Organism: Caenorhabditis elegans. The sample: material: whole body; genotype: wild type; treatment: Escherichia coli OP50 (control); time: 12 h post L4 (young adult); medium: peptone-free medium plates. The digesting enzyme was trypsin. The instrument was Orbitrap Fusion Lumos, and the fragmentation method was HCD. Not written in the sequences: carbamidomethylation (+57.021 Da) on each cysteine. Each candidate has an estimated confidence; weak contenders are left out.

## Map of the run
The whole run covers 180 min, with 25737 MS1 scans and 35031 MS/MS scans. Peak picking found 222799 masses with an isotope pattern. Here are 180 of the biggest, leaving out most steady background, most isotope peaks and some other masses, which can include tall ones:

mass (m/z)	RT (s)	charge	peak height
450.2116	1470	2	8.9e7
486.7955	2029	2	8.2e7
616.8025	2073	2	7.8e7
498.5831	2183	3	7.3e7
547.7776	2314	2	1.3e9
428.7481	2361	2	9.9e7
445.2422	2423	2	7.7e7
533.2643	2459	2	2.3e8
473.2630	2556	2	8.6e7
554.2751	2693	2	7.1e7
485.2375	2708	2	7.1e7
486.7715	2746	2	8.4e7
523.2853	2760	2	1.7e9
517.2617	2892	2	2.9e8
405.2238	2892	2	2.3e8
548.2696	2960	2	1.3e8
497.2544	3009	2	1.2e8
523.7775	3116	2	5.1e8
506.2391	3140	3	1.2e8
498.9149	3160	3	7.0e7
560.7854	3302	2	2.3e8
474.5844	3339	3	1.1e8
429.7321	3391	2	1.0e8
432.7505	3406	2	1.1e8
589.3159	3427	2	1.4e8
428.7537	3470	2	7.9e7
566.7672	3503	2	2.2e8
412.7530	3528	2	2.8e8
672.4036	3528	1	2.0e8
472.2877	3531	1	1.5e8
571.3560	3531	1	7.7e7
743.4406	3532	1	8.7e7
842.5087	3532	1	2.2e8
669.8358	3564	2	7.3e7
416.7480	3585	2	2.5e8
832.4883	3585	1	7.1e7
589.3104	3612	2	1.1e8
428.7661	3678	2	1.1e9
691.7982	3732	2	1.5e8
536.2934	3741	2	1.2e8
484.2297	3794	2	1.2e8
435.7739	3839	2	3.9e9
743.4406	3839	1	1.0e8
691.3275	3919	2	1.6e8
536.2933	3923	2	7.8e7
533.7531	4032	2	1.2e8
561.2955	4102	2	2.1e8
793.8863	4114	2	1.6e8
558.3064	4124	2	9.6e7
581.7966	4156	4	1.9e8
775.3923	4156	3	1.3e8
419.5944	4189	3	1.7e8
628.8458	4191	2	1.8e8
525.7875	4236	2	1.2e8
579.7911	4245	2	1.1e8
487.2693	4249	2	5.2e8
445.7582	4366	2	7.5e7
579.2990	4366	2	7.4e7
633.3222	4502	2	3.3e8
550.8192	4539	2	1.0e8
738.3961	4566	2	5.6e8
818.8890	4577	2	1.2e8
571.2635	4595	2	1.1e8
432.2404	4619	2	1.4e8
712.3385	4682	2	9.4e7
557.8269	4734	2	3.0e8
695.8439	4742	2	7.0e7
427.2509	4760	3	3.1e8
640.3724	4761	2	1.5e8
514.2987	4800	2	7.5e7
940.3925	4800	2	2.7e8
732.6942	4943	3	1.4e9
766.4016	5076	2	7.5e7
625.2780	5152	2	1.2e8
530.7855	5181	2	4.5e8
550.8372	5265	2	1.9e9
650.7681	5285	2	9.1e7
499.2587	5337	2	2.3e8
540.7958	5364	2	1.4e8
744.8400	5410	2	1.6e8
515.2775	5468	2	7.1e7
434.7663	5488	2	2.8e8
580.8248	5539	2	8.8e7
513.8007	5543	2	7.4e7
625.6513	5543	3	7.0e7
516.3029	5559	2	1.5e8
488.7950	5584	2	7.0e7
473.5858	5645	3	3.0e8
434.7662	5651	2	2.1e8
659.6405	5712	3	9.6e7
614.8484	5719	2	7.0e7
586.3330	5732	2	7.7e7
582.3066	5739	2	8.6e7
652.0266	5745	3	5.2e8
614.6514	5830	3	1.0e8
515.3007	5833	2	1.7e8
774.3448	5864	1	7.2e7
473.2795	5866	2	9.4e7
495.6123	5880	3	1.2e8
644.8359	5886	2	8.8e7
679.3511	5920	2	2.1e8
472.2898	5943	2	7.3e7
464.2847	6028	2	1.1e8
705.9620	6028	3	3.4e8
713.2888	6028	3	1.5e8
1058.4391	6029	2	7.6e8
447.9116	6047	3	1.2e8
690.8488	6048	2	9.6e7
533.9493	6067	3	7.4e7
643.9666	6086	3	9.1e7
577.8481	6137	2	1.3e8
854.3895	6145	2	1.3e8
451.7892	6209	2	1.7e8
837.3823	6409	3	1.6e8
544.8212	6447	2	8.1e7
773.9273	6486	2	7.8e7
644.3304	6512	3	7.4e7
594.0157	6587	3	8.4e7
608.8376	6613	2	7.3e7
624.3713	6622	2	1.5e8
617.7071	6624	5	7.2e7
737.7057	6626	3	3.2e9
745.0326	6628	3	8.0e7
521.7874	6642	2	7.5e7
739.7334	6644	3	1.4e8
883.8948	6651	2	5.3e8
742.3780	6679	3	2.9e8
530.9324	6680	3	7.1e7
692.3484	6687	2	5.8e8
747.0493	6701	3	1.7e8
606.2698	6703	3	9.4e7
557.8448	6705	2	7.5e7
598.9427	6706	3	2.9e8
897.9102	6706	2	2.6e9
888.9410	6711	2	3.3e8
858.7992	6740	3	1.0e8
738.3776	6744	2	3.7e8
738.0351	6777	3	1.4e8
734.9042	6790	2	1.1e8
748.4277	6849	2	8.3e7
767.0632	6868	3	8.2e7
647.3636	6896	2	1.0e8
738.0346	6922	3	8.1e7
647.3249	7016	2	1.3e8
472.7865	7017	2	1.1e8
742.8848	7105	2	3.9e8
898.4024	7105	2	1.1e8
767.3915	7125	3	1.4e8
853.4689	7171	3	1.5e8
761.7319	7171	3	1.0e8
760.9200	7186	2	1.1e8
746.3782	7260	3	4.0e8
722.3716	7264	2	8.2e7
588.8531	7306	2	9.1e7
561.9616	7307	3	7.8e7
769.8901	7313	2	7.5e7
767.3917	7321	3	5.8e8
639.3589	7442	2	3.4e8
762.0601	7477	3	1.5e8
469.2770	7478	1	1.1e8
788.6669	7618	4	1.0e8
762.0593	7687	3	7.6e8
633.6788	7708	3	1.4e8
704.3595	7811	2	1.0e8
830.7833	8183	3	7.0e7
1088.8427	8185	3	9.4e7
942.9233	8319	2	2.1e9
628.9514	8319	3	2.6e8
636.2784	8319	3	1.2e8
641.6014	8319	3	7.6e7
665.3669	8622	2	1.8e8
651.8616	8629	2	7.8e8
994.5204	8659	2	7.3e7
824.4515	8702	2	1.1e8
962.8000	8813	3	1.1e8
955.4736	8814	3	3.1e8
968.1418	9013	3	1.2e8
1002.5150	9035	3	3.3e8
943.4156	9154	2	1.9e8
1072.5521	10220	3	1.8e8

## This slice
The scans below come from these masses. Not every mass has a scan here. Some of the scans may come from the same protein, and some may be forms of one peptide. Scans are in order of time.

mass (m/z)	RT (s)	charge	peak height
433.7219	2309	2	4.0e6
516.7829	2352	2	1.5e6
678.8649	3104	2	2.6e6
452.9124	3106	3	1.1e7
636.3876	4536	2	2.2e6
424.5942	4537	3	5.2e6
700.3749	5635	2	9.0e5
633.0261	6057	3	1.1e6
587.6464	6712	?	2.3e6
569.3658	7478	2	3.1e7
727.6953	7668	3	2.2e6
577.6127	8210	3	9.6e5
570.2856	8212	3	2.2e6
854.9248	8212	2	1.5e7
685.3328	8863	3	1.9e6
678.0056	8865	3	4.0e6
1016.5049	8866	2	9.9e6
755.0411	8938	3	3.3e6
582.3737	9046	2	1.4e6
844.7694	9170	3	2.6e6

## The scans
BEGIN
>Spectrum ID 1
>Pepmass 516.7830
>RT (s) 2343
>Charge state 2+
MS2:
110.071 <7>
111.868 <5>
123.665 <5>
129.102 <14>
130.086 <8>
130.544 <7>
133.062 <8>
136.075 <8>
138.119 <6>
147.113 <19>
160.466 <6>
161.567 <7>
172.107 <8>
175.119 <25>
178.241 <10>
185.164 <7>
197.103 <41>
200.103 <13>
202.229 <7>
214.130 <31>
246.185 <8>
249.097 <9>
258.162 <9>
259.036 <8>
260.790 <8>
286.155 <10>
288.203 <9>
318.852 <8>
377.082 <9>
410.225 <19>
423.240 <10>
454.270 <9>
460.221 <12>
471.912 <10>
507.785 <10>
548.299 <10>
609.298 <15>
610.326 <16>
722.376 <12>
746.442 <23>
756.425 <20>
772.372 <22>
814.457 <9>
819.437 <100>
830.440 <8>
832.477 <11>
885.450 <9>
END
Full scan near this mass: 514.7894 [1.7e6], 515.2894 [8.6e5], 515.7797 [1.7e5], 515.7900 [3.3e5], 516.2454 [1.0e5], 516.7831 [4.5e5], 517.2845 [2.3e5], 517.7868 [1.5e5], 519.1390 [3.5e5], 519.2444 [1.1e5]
What it could be:
1. GRPIGEFTR | 99%
From: Proteasome subunit alpha type-5 (pas-5, Q95008)
Annotated peaks: y(7) = 819.44, b(2)-NH3 = 197.10, b(2) = 214.13, y(1) = 175.12, y(7)^2 = 410.23, b(6) = 610.33, y(5) = 609.30, y(6) = 722.38, parent-H2O^2 = 507.79, y(3) = 423.24

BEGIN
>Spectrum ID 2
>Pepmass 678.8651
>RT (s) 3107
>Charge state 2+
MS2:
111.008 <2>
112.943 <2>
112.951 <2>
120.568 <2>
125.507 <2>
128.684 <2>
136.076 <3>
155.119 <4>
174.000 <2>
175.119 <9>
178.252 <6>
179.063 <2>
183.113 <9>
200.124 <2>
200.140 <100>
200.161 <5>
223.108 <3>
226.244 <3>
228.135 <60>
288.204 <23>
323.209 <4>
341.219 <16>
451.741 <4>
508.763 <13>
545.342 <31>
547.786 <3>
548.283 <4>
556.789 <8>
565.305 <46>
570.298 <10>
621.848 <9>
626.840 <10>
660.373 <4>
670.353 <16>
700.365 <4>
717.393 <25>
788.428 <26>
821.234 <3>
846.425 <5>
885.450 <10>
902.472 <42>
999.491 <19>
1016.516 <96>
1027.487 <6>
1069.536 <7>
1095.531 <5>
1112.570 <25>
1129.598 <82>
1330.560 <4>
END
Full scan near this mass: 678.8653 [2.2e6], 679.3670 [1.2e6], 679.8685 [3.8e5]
What it could be:
1. NILNNAGDKEIR | 99%
From: F-ATPase gamma subunit (CELE_Y69A2AR.18, Q95XJ0)
Annotated peaks: a(2) = 200.14, y(9) = 1016.52, y(10) = 1129.60, b(2) = 228.14, y(10)^2 = 565.31, y(8) = 902.47, y(4) = 545.34, y(7) = 788.43, y(6) = 717.39, y(10)-NH3 = 1112.57, y(2) = 288.20, y(9)-NH3 = 999.49, parent-NH3^2 = 670.35, b(3) = 341.22, y(9)^2 = 508.76, y(8)-NH3 = 885.45, y(11)^2 = 621.85, y(1) = 175.12, y(10)-NH3^2 = 556.79, b(10) = 1069.54, y(8)^2 = 451.74, y(6)-NH3 = 700.37, b(3)-H2O = 323.21, y(5) = 660.37

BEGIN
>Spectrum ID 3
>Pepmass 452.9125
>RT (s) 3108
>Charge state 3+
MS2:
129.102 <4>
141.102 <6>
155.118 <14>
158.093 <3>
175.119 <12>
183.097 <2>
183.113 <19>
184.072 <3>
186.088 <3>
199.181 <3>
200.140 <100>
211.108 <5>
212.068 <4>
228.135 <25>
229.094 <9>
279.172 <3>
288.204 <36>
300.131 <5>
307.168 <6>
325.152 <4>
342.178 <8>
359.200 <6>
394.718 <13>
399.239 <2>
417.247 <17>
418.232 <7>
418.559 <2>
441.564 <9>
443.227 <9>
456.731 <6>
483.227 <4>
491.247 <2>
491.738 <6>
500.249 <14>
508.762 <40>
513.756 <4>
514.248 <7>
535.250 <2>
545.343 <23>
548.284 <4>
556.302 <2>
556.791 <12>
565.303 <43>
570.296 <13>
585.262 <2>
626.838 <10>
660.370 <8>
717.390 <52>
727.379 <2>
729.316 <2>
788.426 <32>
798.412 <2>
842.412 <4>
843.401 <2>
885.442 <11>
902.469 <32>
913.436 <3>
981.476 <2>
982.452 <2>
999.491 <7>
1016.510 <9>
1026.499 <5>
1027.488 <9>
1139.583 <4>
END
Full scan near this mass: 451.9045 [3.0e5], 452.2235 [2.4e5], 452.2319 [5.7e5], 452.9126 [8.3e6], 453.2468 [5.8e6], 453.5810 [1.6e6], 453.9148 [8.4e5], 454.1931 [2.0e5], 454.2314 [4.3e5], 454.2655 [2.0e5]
The same neutral mass as scan 2, at another charge and at about the same time. Recurring here: scan 2's y(4), y(5), y(6), y(7), y(8), y(9), y(9)^2 and y(10)^2.
What it could be:
1. NILNNAGDKEIR | 99%
From: F-ATPase gamma subunit (CELE_Y69A2AR.18, Q95XJ0)
Annotated peaks: a(2) = 200.14, y(6) = 717.39, y(10)^2 = 565.30, y(9)^2 = 508.76, y(2) = 288.20, y(7) = 788.43, y(8) = 902.47, b(2) = 228.14, y(4) = 545.34, y(3) = 417.25, y(9)-NH3^2 = 500.25, y(7)^2 = 394.72, y(1) = 175.12, y(10)-NH3^2 = 556.79, y(8)-NH3 = 885.44, y(9) = 1016.51, y(8)-NH3^2 = 443.23, int NN = 229.09, y(5) = 660.37, int LNN = 342.18, y(9)-NH3 = 999.49, y(6)^2 = 359.20, b(2)-NH3 = 211.11, int NNA = 300.13, y(1)-NH3 = 158.09, int NA = 186.09, y(3)-H2O = 399.24, y(10)-H2O^2 = 556.30

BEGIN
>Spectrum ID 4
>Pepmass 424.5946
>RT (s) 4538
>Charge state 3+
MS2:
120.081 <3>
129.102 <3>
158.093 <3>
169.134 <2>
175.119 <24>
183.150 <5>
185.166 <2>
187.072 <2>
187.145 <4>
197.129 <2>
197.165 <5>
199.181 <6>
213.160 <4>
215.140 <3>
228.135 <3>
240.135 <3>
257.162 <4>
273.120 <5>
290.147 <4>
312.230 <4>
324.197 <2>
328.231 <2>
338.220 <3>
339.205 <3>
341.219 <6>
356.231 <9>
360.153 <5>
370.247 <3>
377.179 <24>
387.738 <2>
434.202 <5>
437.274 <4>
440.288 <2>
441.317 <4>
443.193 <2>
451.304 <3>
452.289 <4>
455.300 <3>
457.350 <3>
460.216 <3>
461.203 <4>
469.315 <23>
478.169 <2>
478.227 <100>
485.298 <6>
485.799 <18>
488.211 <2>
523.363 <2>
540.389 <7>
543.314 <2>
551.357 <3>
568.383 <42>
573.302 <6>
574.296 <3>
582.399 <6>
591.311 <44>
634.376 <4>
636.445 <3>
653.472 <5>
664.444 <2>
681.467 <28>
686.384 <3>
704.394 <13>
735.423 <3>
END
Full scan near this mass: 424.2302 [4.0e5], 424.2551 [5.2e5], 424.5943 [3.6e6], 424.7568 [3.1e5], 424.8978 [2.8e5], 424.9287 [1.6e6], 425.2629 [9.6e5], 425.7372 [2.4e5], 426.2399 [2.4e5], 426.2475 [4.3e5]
What it could be:
1. KQVLVLITSDR | 99%
From: F-ATPase gamma subunit (CELE_Y69A2AR.18, Q95XJ0)
Annotated peaks: y(4) = 478.23, y(5) = 591.31, b(5) = 568.38, b(6) = 681.47, y(3) = 377.18, y(1) = 175.12, b(4) = 469.32, y(6) = 704.39, b(3) = 356.23, a(5) = 540.39, int QVL = 341.22, y(5)-H2O = 573.30, y(2)-NH3 = 273.12, a(6) = 653.47, y(3)-NH3 = 360.15, int VLV = 312.23, b(4)-NH3 = 452.29, y(4)-NH3 = 461.20, y(2) = 290.15, a(4) = 441.32, b(2) = 257.16, int VL = 213.16, int IT-CO = 187.15, b(3)-NH3 = 339.21, b(5)-NH3 = 551.36, y(1)-NH3 = 158.09, int QV = 228.14, b(2)-H2O^2 = 120.08, b(2)-NH3 = 240.14, y(4)-H2O = 460.22, b(3)-H2O = 338.22, y(6)-H2O = 686.38, int IT = 215.14, b(4)-H2O = 451.30, int IT-H2O = 197.13, b(6)-NH3 = 664.44, int QVLV = 440.29, int VL-CO = 185.17

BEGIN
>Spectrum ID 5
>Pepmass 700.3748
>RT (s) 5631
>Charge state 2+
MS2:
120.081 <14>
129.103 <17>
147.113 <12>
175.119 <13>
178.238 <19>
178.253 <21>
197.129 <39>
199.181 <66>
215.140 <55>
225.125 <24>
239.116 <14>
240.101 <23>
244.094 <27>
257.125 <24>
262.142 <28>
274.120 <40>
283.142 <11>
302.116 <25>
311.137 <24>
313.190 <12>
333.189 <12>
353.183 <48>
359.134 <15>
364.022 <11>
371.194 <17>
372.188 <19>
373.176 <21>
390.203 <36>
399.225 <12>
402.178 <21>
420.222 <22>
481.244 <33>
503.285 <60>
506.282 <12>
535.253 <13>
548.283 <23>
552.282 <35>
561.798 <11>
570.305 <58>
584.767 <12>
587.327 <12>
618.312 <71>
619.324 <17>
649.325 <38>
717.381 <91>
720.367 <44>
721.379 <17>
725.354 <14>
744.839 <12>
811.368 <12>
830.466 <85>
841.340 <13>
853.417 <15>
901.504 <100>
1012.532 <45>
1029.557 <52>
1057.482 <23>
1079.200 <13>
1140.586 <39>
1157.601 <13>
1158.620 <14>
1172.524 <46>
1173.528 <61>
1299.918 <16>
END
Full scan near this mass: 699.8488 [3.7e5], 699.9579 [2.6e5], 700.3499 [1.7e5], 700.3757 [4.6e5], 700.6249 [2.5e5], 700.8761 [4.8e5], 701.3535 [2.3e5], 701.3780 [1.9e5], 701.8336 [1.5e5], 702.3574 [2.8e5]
What it could be:
1. EIQQALVDIQDK | 99%
From: Ufm1-specific protease (odr-8, Q94218)
Annotated peaks: y(8) = 901.50, y(6) = 717.38, y(7) = 830.47, y(5) = 618.31, y(4) = 503.29, y(10)-H2O^2 = 570.31, a(2) = 215.14, y(9) = 1029.56, b(3)-H2O = 353.18, y(9)-NH3 = 1012.53, y(10)-NH3 = 1140.59, y(3) = 390.20, b(5)-H2O = 552.28, b(4)-H2O = 481.24, y(2) = 262.14, int QD = 244.09, b(2)-H2O = 225.13, int QQ = 257.13, y(3)-NH3 = 373.18, y(3)-H2O = 372.19, y(1)-H2O = 129.10, b(3) = 371.19, int QAL = 313.19, y(9)-H2O^2 = 506.28, int ALVD = 399.23, y(1) = 147.11

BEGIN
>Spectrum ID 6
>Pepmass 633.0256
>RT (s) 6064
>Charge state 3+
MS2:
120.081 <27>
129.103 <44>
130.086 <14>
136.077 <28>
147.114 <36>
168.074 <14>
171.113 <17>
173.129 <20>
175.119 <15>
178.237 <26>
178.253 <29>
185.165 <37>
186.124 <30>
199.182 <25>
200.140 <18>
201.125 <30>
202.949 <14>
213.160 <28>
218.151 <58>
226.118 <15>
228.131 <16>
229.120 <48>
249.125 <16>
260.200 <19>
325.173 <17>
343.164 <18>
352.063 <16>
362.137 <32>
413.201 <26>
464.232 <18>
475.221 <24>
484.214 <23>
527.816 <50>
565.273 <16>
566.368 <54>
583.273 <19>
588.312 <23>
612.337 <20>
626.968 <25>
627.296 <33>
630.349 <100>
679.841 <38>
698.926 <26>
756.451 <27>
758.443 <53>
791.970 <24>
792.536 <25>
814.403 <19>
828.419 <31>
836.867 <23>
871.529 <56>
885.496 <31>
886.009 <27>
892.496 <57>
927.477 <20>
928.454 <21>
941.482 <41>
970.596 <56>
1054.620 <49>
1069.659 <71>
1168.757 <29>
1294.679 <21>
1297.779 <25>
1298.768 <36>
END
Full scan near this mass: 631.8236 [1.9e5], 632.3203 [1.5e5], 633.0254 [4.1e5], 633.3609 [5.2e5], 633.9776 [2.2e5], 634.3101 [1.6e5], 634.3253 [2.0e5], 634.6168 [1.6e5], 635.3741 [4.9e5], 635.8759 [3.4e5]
What it could be:
1. LN(deam)SANVEVVVIKPTVDAK | 90%
2. LNSAN(deam)VEVVVIKPTVDAK | 5%
The fragments leave the site open.
From: Proteasome subunit alpha type-5 (pas-5, Q95008)
Annotated peaks, taking the likeliest candidate: y(6) = 630.35, y(10) = 1069.66, y(2) = 218.15, y(17)^2 = 892.50, y(8) = 871.53, y(9) = 970.60, y(7) = 758.44, b(2) = 229.12, y(1)-H2O = 129.10, y(1) = 147.11, b(8) = 828.42, a(2) = 201.13, y(13)^2 = 698.93, y(12) = 1297.78, y(6)-H2O = 612.34, b(9) = 927.48, b(6)-NH3 = 583.27, int NVE = 343.16, y(2)-H2O = 200.14, y(1)-NH3 = 130.09

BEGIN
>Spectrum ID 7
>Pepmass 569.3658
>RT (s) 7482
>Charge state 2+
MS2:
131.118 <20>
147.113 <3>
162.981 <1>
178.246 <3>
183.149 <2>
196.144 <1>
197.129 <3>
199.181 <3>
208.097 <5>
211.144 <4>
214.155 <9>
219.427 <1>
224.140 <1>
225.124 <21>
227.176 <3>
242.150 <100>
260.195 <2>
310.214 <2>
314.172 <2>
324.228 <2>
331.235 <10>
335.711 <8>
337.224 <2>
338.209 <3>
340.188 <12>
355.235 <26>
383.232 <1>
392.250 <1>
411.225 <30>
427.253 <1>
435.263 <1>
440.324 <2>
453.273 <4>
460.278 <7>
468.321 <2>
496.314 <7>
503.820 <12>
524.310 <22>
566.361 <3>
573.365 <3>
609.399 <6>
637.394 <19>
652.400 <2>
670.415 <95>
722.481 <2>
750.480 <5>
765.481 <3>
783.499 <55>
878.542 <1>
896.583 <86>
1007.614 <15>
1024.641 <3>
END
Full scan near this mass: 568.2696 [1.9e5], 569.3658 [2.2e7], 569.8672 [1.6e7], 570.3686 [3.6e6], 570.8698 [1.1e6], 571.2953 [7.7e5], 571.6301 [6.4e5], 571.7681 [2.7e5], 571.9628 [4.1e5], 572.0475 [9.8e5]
What it could be:
1. LQILPLEAIK | 99%
From: F-ATPase gamma subunit (CELE_Y69A2AR.18, Q95XJ0)
Annotated peaks: b(2) = 242.15, y(6) = 670.42, y(8) = 896.58, y(7) = 783.50, int PLEA = 411.23, b(3) = 355.24, int PLEAI = 524.31, b(2)-NH3 = 225.12, y(9)-NH3 = 1007.61, int PLE = 340.19, y(9)-H2O^2 = 503.82, y(3) = 331.24, a(2) = 214.16, y(6)^2 = 335.71, y(4) = 460.28, int LPLE = 453.27, int LP = 211.14, b(3)-NH3 = 338.21, int IL-CO = 199.18, y(5) = 573.37, y(9) = 1024.64, int IL = 227.18, y(1) = 147.11, int LP-CO = 183.15, b(3)-H2O = 337.22, b(4) = 468.32, int LEA = 314.17, y(2) = 260.20, y(6)-H2O = 652.40, a(4) = 440.32, int ILP = 324.23, int LEAI = 427.25, b(2)-H2O = 224.14, b(8) = 878.54, y(7)^2 = 392.25

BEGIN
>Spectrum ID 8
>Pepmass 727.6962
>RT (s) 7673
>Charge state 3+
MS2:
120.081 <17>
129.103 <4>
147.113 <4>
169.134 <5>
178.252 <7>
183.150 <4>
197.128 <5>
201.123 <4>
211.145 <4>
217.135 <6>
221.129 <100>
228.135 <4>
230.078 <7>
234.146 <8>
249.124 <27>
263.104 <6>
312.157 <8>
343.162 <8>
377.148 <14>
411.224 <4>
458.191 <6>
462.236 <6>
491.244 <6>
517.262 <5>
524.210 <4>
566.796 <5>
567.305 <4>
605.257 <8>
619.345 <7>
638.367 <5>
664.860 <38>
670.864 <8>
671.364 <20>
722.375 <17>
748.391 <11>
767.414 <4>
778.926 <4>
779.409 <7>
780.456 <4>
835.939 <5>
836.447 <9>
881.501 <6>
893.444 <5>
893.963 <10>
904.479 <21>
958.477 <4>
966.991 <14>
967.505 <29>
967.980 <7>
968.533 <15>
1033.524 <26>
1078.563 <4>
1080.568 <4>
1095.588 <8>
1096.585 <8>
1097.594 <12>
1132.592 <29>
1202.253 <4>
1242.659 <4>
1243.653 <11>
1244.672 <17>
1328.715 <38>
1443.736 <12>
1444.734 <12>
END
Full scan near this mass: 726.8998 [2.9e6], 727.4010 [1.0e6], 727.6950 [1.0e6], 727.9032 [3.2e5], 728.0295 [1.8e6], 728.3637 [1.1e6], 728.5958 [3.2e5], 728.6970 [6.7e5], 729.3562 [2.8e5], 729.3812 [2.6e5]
What it could be:
1. TFFDNIDPVVEGVEKQESK | 99%
From: F-ATPase gamma subunit (CELE_Y69A2AR.18, Q95XJ0)
Annotated peaks: a(2) = 221.13, y(12)^2 = 664.86, y(12) = 1328.72, y(10) = 1132.59, b(2) = 249.12, y(9) = 1033.52, y(8) = 904.48, immonium F = 120.08, y(13)^2 = 722.38, int FDN = 377.15, y(17)^2 = 966.99, y(13) M+1 = 1444.73, y(13) = 1443.74, y(6) = 748.39, y(15)^2 M+1 = 836.45, int DPV = 312.16, y(2) = 234.15, int DNI = 343.16, int DN = 230.08, y(5) = 619.35, y(4) = 491.24, int FD = 263.10, int DNID = 458.19, y(15)^2 = 835.94, y(9)^2 = 517.26, int PV-CO = 169.13, int PV = 197.13, y(16)^2 = 893.44, y(10)^2 = 566.80, y(17)-NH3^2 = 958.48, y(1)-H2O = 129.10, int DPVV = 411.22, int NI = 228.14, y(1) = 147.11, y(14)^2 = 778.93

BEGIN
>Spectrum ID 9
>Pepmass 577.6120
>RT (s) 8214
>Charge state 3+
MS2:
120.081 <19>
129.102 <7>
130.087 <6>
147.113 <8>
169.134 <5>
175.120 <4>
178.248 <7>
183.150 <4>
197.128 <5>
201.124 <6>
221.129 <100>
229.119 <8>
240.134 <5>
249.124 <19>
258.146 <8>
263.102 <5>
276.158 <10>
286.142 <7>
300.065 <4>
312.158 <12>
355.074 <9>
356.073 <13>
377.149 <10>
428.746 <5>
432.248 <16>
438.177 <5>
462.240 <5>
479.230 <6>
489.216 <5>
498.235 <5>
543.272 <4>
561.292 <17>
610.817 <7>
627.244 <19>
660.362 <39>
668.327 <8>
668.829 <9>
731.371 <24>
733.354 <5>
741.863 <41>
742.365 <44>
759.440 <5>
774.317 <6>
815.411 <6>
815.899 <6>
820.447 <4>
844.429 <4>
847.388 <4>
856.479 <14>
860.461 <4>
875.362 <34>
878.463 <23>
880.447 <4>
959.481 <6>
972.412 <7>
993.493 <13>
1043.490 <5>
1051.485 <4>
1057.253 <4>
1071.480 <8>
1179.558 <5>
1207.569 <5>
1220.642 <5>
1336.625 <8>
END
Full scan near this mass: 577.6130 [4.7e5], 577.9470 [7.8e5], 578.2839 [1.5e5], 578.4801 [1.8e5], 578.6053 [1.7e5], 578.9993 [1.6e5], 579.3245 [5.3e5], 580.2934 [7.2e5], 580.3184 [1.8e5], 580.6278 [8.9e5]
Against scan 8, this peptide measures about 450.25 Da lighter. Recurring here: that scan's b(2) and y(1). Shifted by that mass, divided by the ion's charge: scan 8's y(13) to 993.49 (y(9) here), y(15)^2 to 610.82 (y(11)^2 here), y(16)^2 to 668.33 (y(12)^2 here), y(17)^2 to 741.86 (y(13)^2 here).
What it could be:
1. TFFDNIDPVVEGVEK, carrying a sodium ion in place of a proton (+21.982 Da) at an undetermined site | 90%
From: F-ATPase gamma subunit (CELE_Y69A2AR.18, Q95XJ0)
Annotated peaks: a(2) = 221.13, y(13)^2 M+1 = 742.37, y(13)^2 = 741.86, y(6) = 660.36, b(7) = 875.36, b(2) = 249.12, immonium F = 120.08, y(5) = 561.29, y(4) = 432.25, y(8) = 856.48, y(9) = 993.49, y(2) = 276.16, int FDN = 377.15, y(12)^2 M+1 = 668.83, b(9) = 1071.48, y(2)-H2O = 258.15, y(12)^2 = 668.33, y(1) = 147.11, int VE = 229.12, y(1)-H2O = 129.10, b(8) = 972.41, int VEG = 286.14, y(11)^2 = 610.82, int VE-CO = 201.12, y(1)-NH3 = 130.09, y(8)^2 = 428.75, int PV-CO = 169.13, int FD = 263.10, y(13)-NH3^2 = 733.35, int PV = 197.13, a(9) = 1043.49

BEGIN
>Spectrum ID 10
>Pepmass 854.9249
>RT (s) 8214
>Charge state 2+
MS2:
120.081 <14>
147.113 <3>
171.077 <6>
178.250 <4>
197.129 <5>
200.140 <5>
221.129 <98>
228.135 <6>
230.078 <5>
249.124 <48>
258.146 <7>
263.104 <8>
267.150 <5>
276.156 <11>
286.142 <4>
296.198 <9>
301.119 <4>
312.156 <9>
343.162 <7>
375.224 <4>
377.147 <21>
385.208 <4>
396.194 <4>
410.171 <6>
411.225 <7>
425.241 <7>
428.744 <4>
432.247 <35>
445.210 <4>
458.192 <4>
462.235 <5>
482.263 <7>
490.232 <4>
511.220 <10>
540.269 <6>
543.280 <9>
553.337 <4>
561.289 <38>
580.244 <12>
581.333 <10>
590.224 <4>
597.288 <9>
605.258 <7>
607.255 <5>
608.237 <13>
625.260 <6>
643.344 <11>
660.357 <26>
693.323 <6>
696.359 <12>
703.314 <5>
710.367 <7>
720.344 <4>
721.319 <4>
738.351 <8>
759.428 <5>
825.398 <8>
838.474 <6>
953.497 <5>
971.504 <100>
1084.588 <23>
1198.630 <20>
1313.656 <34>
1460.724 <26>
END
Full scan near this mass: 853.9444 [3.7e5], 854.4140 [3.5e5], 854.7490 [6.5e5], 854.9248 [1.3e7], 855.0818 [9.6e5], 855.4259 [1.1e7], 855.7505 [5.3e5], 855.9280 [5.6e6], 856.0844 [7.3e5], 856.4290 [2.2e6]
Compared with scan 9, the neutral mass is about 21.98 Da lighter. Recurring here: that scan's b(2), y(1), y(2), y(4), y(5), y(6) and y(8)^2. Shifted by that mass: scan 9's y(9) to 971.50.
What it could be:
1. TFFDNIDPVVEGVEK | 99%
From: F-ATPase gamma subunit (CELE_Y69A2AR.18, Q95XJ0)
Annotated peaks: y(9) = 971.50, a(2) = 221.13, b(2) = 249.12, y(5) = 561.29, y(4) = 432.25, y(12) = 1313.66, y(13) = 1460.72, y(6) = 660.36, y(10) = 1084.59, int FDN = 377.15, y(11) = 1198.63, immonium F = 120.08, b(5)-NH3 = 608.24, y(2) = 276.16, b(4) = 511.22, int PVVEGV = 581.33, y(5)-H2O = 543.28, int PVV = 296.20, int DPV = 312.16, b(6) = 738.35, int FD = 263.10, y(2)-H2O = 258.15, int DNI = 343.16, int DPVV = 411.23, int PVVEG = 482.26, int IDPV = 425.24, b(5) = 625.26, y(8)-H2O = 838.47, int FFD = 410.17, int NI = 228.14, y(9)-H2O = 953.50, y(7) = 759.43, b(5)-H2O = 607.26, int DN = 230.08, int PV = 197.13, int NI-CO = 200.14, b(6)-NH3 = 721.32, b(6)-H2O = 720.34, int DNID = 458.19, y(8)^2 = 428.74, b(3) = 396.19, y(3) = 375.22, int FDNI = 490.23, int VVEG = 385.21, int VEG = 286.14, y(1) = 147.11

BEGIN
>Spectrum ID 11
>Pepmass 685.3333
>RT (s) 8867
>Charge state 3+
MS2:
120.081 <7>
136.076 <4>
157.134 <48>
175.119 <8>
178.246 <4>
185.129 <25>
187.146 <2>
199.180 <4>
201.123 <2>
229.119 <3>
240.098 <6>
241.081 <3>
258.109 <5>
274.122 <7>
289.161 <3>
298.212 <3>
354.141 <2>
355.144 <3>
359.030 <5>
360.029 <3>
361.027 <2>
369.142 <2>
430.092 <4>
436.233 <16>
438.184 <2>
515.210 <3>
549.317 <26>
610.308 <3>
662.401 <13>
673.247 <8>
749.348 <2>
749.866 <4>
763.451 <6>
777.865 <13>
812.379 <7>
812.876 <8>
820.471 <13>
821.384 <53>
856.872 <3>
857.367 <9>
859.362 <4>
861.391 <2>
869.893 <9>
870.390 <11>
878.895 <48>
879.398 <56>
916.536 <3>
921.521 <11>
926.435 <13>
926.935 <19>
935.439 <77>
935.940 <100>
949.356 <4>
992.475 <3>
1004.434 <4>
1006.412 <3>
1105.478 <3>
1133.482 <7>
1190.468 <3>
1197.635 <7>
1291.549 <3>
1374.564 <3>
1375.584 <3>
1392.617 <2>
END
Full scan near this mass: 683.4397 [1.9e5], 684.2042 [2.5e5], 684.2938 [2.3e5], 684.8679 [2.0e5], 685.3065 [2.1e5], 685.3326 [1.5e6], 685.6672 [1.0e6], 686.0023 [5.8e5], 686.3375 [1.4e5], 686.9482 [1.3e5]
What it could be:
1. AILDSGYDFETGTILFNR plus a sodium ion in place of a proton (+21.982 Da), site not determined | 90%
From: F-ATPase gamma subunit (CELE_Y69A2AR.18, Q95XJ0)
Annotated peaks: y(16)^2 M+1 = 935.94, y(16)^2 = 935.44, y(15)^2 M+1 = 879.40, y(14)^2 = 821.38, a(2) = 157.13, y(15)^2 = 878.90, y(4) = 549.32, b(2) = 185.13, y(16)-NH3^2 = 926.94, y(3) = 436.23, y(16)-H2O^2 = 926.44, y(7) = 820.47, y(5) = 662.40, y(13)^2 = 777.87, y(15)-NH3^2 = 870.39, y(8) = 921.52, y(15)-H2O^2 = 869.89, b(8) = 857.37, y(14)-NH3^2 = 812.88, y(1) = 175.12, immonium F = 120.08, y(10) = 1197.64, y(14)-H2O^2 = 812.38, b(10) = 1133.48, y(6) = 763.45, immonium Y = 136.08, b(9) = 1004.43, y(2) = 289.16, int LD = 229.12, b(3) = 298.21, b(12) = 1291.55, a(10) = 1105.48, y(12)^2 = 749.35, int LD-CO = 201.12

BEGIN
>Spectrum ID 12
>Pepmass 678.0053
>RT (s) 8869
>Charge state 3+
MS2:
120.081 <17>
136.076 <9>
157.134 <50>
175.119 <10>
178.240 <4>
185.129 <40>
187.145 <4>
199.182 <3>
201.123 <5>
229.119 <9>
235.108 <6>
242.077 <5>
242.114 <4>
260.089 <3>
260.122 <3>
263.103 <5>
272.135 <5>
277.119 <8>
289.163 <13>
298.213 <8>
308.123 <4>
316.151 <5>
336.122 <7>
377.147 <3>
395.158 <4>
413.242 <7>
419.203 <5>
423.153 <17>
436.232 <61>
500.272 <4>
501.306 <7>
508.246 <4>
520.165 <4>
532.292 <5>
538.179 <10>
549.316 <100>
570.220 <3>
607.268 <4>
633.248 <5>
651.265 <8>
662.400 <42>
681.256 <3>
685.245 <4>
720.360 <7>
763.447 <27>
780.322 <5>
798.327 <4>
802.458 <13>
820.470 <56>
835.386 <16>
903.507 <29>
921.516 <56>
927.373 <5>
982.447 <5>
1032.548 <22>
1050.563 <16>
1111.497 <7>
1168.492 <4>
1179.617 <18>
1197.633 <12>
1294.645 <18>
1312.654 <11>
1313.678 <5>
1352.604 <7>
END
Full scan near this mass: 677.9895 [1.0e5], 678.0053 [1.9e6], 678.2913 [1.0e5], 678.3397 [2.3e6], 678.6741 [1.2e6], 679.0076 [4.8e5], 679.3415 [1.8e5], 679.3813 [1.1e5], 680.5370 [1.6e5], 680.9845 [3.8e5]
Relative to scan 11, the neutral mass is about 21.98 Da lighter. Shared peaks include that scan's y(2), y(3), y(4), y(5), y(6), y(7), y(8) and y(10). Moved by the same mass: scan 11's b(8) to 835.39, b(9) to 982.45, b(10) to 1111.50.
What it could be:
1. AILDSGYDFETGTILFNR | 99%
From: F-ATPase gamma subunit (CELE_Y69A2AR.18, Q95XJ0)
Annotated peaks: y(4) = 549.32, y(3) = 436.23, y(7) = 820.47, y(8) = 921.52, a(2) = 157.13, y(5) = 662.40, b(2) = 185.13, y(8)-H2O = 903.51, y(6) = 763.45, y(9)-H2O = 1032.55, y(10)-H2O = 1179.62, y(11)-H2O = 1294.65, int DSGY = 423.15, immonium F = 120.08, b(8) = 835.39, y(9) = 1050.56, y(7)-H2O = 802.46, y(2) = 289.16, y(10) = 1197.63, y(11) = 1312.65, y(1) = 175.12, int LD = 229.12, immonium Y = 136.08, int FE = 277.12, b(3) = 298.21, int GYD = 336.12, b(13)-H2O = 1352.60, b(10) = 1111.50, b(7) = 720.36, b(4) = 413.24, int DF-CO = 235.11, int DSG-H2O = 242.08, int DF = 263.10, int LDS = 316.15, b(9) = 982.45, y(2)-NH3 = 272.14, y(4)-NH3 = 532.29, y(3)-NH3 = 419.20, int LD-CO = 201.12, int SGY = 308.12, int TGT-H2O = 242.11, b(5) = 500.27, int TGT = 260.12, int DSG = 260.09

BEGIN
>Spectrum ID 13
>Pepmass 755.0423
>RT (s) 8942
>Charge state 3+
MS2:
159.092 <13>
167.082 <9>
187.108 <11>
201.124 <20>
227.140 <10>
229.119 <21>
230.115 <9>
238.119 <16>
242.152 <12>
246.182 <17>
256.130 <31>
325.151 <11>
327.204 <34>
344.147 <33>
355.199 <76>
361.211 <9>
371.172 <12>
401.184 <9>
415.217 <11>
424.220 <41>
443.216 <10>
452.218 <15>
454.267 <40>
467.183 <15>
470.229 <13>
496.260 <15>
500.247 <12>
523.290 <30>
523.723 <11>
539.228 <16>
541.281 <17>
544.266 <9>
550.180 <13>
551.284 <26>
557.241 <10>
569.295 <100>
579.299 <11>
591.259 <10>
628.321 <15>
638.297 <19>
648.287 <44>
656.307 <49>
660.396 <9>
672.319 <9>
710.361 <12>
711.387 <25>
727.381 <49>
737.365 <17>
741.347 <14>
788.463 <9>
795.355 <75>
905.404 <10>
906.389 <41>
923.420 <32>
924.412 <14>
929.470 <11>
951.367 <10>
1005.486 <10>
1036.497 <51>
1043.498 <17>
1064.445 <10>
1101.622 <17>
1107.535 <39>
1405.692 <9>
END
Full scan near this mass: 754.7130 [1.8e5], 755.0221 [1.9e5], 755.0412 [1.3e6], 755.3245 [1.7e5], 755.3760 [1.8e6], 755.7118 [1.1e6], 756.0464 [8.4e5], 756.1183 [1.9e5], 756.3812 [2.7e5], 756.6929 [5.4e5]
What it could be:
1. VEDVTQSVANLALQFGDDDVK | 99%
From: Proteasome subunit alpha type-5 (pas-5, Q95008)
Annotated peaks: y(7) = 795.36, y(9) = 1036.50, y(6) = 648.29, y(8)-NH3 = 906.39, y(10) = 1107.54, b(3) = 344.15, y(8) = 923.42, b(2) = 229.12, a(2) = 201.12, b(10) = 1043.50, y(2) = 246.18, b(7)-H2O = 741.35, b(9) = 929.47, y(8)-H2O = 905.40, y(5) = 591.26, b(4) = 443.22, y(13) = 1405.69, y(3) = 361.21, b(5) = 544.27, b(6) = 672.32

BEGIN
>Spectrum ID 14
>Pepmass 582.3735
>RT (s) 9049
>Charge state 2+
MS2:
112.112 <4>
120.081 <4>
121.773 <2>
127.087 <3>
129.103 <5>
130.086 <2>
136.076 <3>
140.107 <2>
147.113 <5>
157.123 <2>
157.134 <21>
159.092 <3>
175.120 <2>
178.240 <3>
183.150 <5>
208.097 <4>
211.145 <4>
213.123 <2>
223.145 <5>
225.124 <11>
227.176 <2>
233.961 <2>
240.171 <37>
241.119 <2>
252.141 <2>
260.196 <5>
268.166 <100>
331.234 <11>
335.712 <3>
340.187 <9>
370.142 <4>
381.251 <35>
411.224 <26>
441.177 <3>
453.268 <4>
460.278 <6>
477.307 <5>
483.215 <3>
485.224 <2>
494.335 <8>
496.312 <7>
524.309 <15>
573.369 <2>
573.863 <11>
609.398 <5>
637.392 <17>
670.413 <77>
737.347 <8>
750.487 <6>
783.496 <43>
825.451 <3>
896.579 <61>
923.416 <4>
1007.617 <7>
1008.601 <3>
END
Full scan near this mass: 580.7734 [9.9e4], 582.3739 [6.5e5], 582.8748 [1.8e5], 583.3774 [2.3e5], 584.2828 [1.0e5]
Compared with scan 7, the neutral mass is about 26.02 Da heavier. The peaks in common include that scan's y(1), y(2), y(3), y(4), y(6), y(6)^2, y(7) and y(8). Shifted by that mass: scan 7's b(2) to 268.17, b(3) to 381.25, b(4) to 494.34.
What it could be:
1. (+26)-LQILPLEAIK | 90%
From: F-ATPase gamma subunit (CELE_Y69A2AR.18, Q95XJ0)
Annotated peaks: b(2) = 268.17, y(6) = 670.41, y(8) = 896.58, y(7) = 783.50, a(2) = 240.17, b(3) = 381.25, int PLEA = 411.22, int PLEAI = 524.31, y(3) = 331.23, parent-NH3^2 = 573.86, int PLE = 340.19, b(4) = 494.34, y(9)-NH3 = 1007.62, y(4) = 460.28, int LP-CO = 183.15, y(1) = 147.11, y(2) = 260.20, y(1)-H2O = 129.10, b(4)-NH3 = 477.31, int LPLE = 453.27, a(1) = 112.11, int LP = 211.15, y(6)^2 = 335.71, int IL = 227.18, y(1)-NH3 = 130.09, b(1) = 140.11

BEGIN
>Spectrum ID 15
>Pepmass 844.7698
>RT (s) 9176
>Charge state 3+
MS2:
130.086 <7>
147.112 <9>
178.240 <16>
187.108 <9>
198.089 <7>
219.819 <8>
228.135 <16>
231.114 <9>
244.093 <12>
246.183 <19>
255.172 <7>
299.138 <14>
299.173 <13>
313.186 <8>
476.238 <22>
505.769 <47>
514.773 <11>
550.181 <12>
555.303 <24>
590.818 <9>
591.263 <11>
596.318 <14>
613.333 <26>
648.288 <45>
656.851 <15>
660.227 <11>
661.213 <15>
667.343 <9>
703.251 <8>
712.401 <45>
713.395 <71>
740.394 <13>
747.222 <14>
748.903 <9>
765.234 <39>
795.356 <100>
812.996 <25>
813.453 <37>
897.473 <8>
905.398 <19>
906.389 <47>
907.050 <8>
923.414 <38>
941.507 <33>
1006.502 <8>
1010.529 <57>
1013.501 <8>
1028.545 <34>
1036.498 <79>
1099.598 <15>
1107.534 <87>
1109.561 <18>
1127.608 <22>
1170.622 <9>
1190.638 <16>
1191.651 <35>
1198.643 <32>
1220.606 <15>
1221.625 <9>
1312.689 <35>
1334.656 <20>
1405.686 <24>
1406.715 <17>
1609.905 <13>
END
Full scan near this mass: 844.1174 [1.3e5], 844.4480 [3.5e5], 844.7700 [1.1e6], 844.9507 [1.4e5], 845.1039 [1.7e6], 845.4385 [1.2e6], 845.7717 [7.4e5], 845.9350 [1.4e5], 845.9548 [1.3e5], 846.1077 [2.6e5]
Relative to scan 13, this peptide measures about 269.18 Da heavier. Shared peaks include scan 13's y(2), y(5), y(6), y(7), y(8), y(9), y(10) and y(13). Shifted by that mass: that scan's b(3) to 613.33 (b(5) here), b(4) to 712.40 (b(6) here), b(5) to 813.45 (b(7) here), b(6) to 941.51 (b(8) here), b(9) to 1198.64 (b(11) here).
What it could be:
1. IRVEDVTQSVANLALQFGDDDVK | 99%
From: Proteasome subunit alpha type-5 (pas-5, Q95008)
Annotated peaks: y(7) = 795.36, y(10) = 1107.53, y(9) = 1036.50, b(13)^2 = 713.40, b(9)-H2O = 1010.53, b(9)-H2O^2 = 505.77, y(8)-NH3 = 906.39, b(6) = 712.40, y(6) = 648.29, y(8) = 923.41, b(7) = 813.45, b(12) = 1312.69, b(9) = 1028.55, b(8) = 941.51, b(11) = 1198.64, b(5) = 613.33, b(10)-H2O^2 = 555.30, y(13) = 1405.69, y(4) = 476.24, b(10) = 1127.61, y(12) = 1334.66, y(8)-H2O = 905.40, y(2) = 246.18, int NL = 228.14, y(11) = 1220.61, b(12)^2 = 656.85, b(15) = 1609.91, int ANL = 299.17, b(14)-NH3^2 = 740.39, b(9)^2 = 514.77, y(5) = 591.26, b(14)^2 = 748.90, int SV = 187.11, b(11)-H2O^2 = 590.82, y(1) = 147.11, int ALQ = 313.19, y(1)-NH3 = 130.09

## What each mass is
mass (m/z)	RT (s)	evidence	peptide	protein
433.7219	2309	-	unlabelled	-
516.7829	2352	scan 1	GRPIGEFTR	pas-5
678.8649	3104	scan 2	NILNNAGDKEIR	F-ATPase gamma subunit (Q95XJ0)
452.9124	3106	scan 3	NILNNAGDKEIR	F-ATPase gamma subunit (Q95XJ0)
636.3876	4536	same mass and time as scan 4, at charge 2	KQVLVLITSDR	F-ATPase gamma subunit (Q95XJ0)
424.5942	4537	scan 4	KQVLVLITSDR	F-ATPase gamma subunit (Q95XJ0)
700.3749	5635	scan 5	EIQQALVDIQDK	odr-8
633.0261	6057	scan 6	LN(deam)SANVEVVVIKPTVDAK (site uncertain)	pas-5
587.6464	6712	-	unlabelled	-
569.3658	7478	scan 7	LQILPLEAIK	F-ATPase gamma subunit (Q95XJ0)
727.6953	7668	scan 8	TFFDNIDPVVEGVEKQESK	F-ATPase gamma subunit (Q95XJ0)
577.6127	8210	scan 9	TFFDNIDPVVEGVEK with a sodium ion in place of a proton (+21.982 Da) (unlocalised)	F-ATPase gamma subunit (Q95XJ0)
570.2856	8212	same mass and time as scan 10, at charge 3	TFFDNIDPVVEGVEK	F-ATPase gamma subunit (Q95XJ0)
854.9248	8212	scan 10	TFFDNIDPVVEGVEK	F-ATPase gamma subunit (Q95XJ0)
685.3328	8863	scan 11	AILDSGYDFETGTILFNR plus a sodium ion in place of a proton (+21.982 Da), site not determined	F-ATPase gamma subunit (Q95XJ0)
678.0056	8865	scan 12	AILDSGYDFETGTILFNR	F-ATPase gamma subunit (Q95XJ0)
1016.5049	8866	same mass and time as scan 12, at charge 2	AILDSGYDFETGTILFNR	F-ATPase gamma subunit (Q95XJ0)
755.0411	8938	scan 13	VEDVTQSVANLALQFGDDDVK	pas-5
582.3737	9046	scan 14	(+26)-LQILPLEAIK	F-ATPase gamma subunit (Q95XJ0)
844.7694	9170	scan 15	IRVEDVTQSVANLALQFGDDDVK	pas-5

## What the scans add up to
- Scans 1, 6, 13 and 15: 4 peptides of Proteasome subunit alpha type-5 (pas-5, Q95008). These scans cover residues 107-129 and 209-235 of its 248 residues.
- Scans 2, 3, 4, 7, 8, 9, 10, 11, 12 and 14: 6 peptides of F-ATPase gamma subunit (CELE_Y69A2AR.18, Q95XJ0). These scans cover residues 75-104, 120-131, 174-191 and 203-212 of its 299 residues.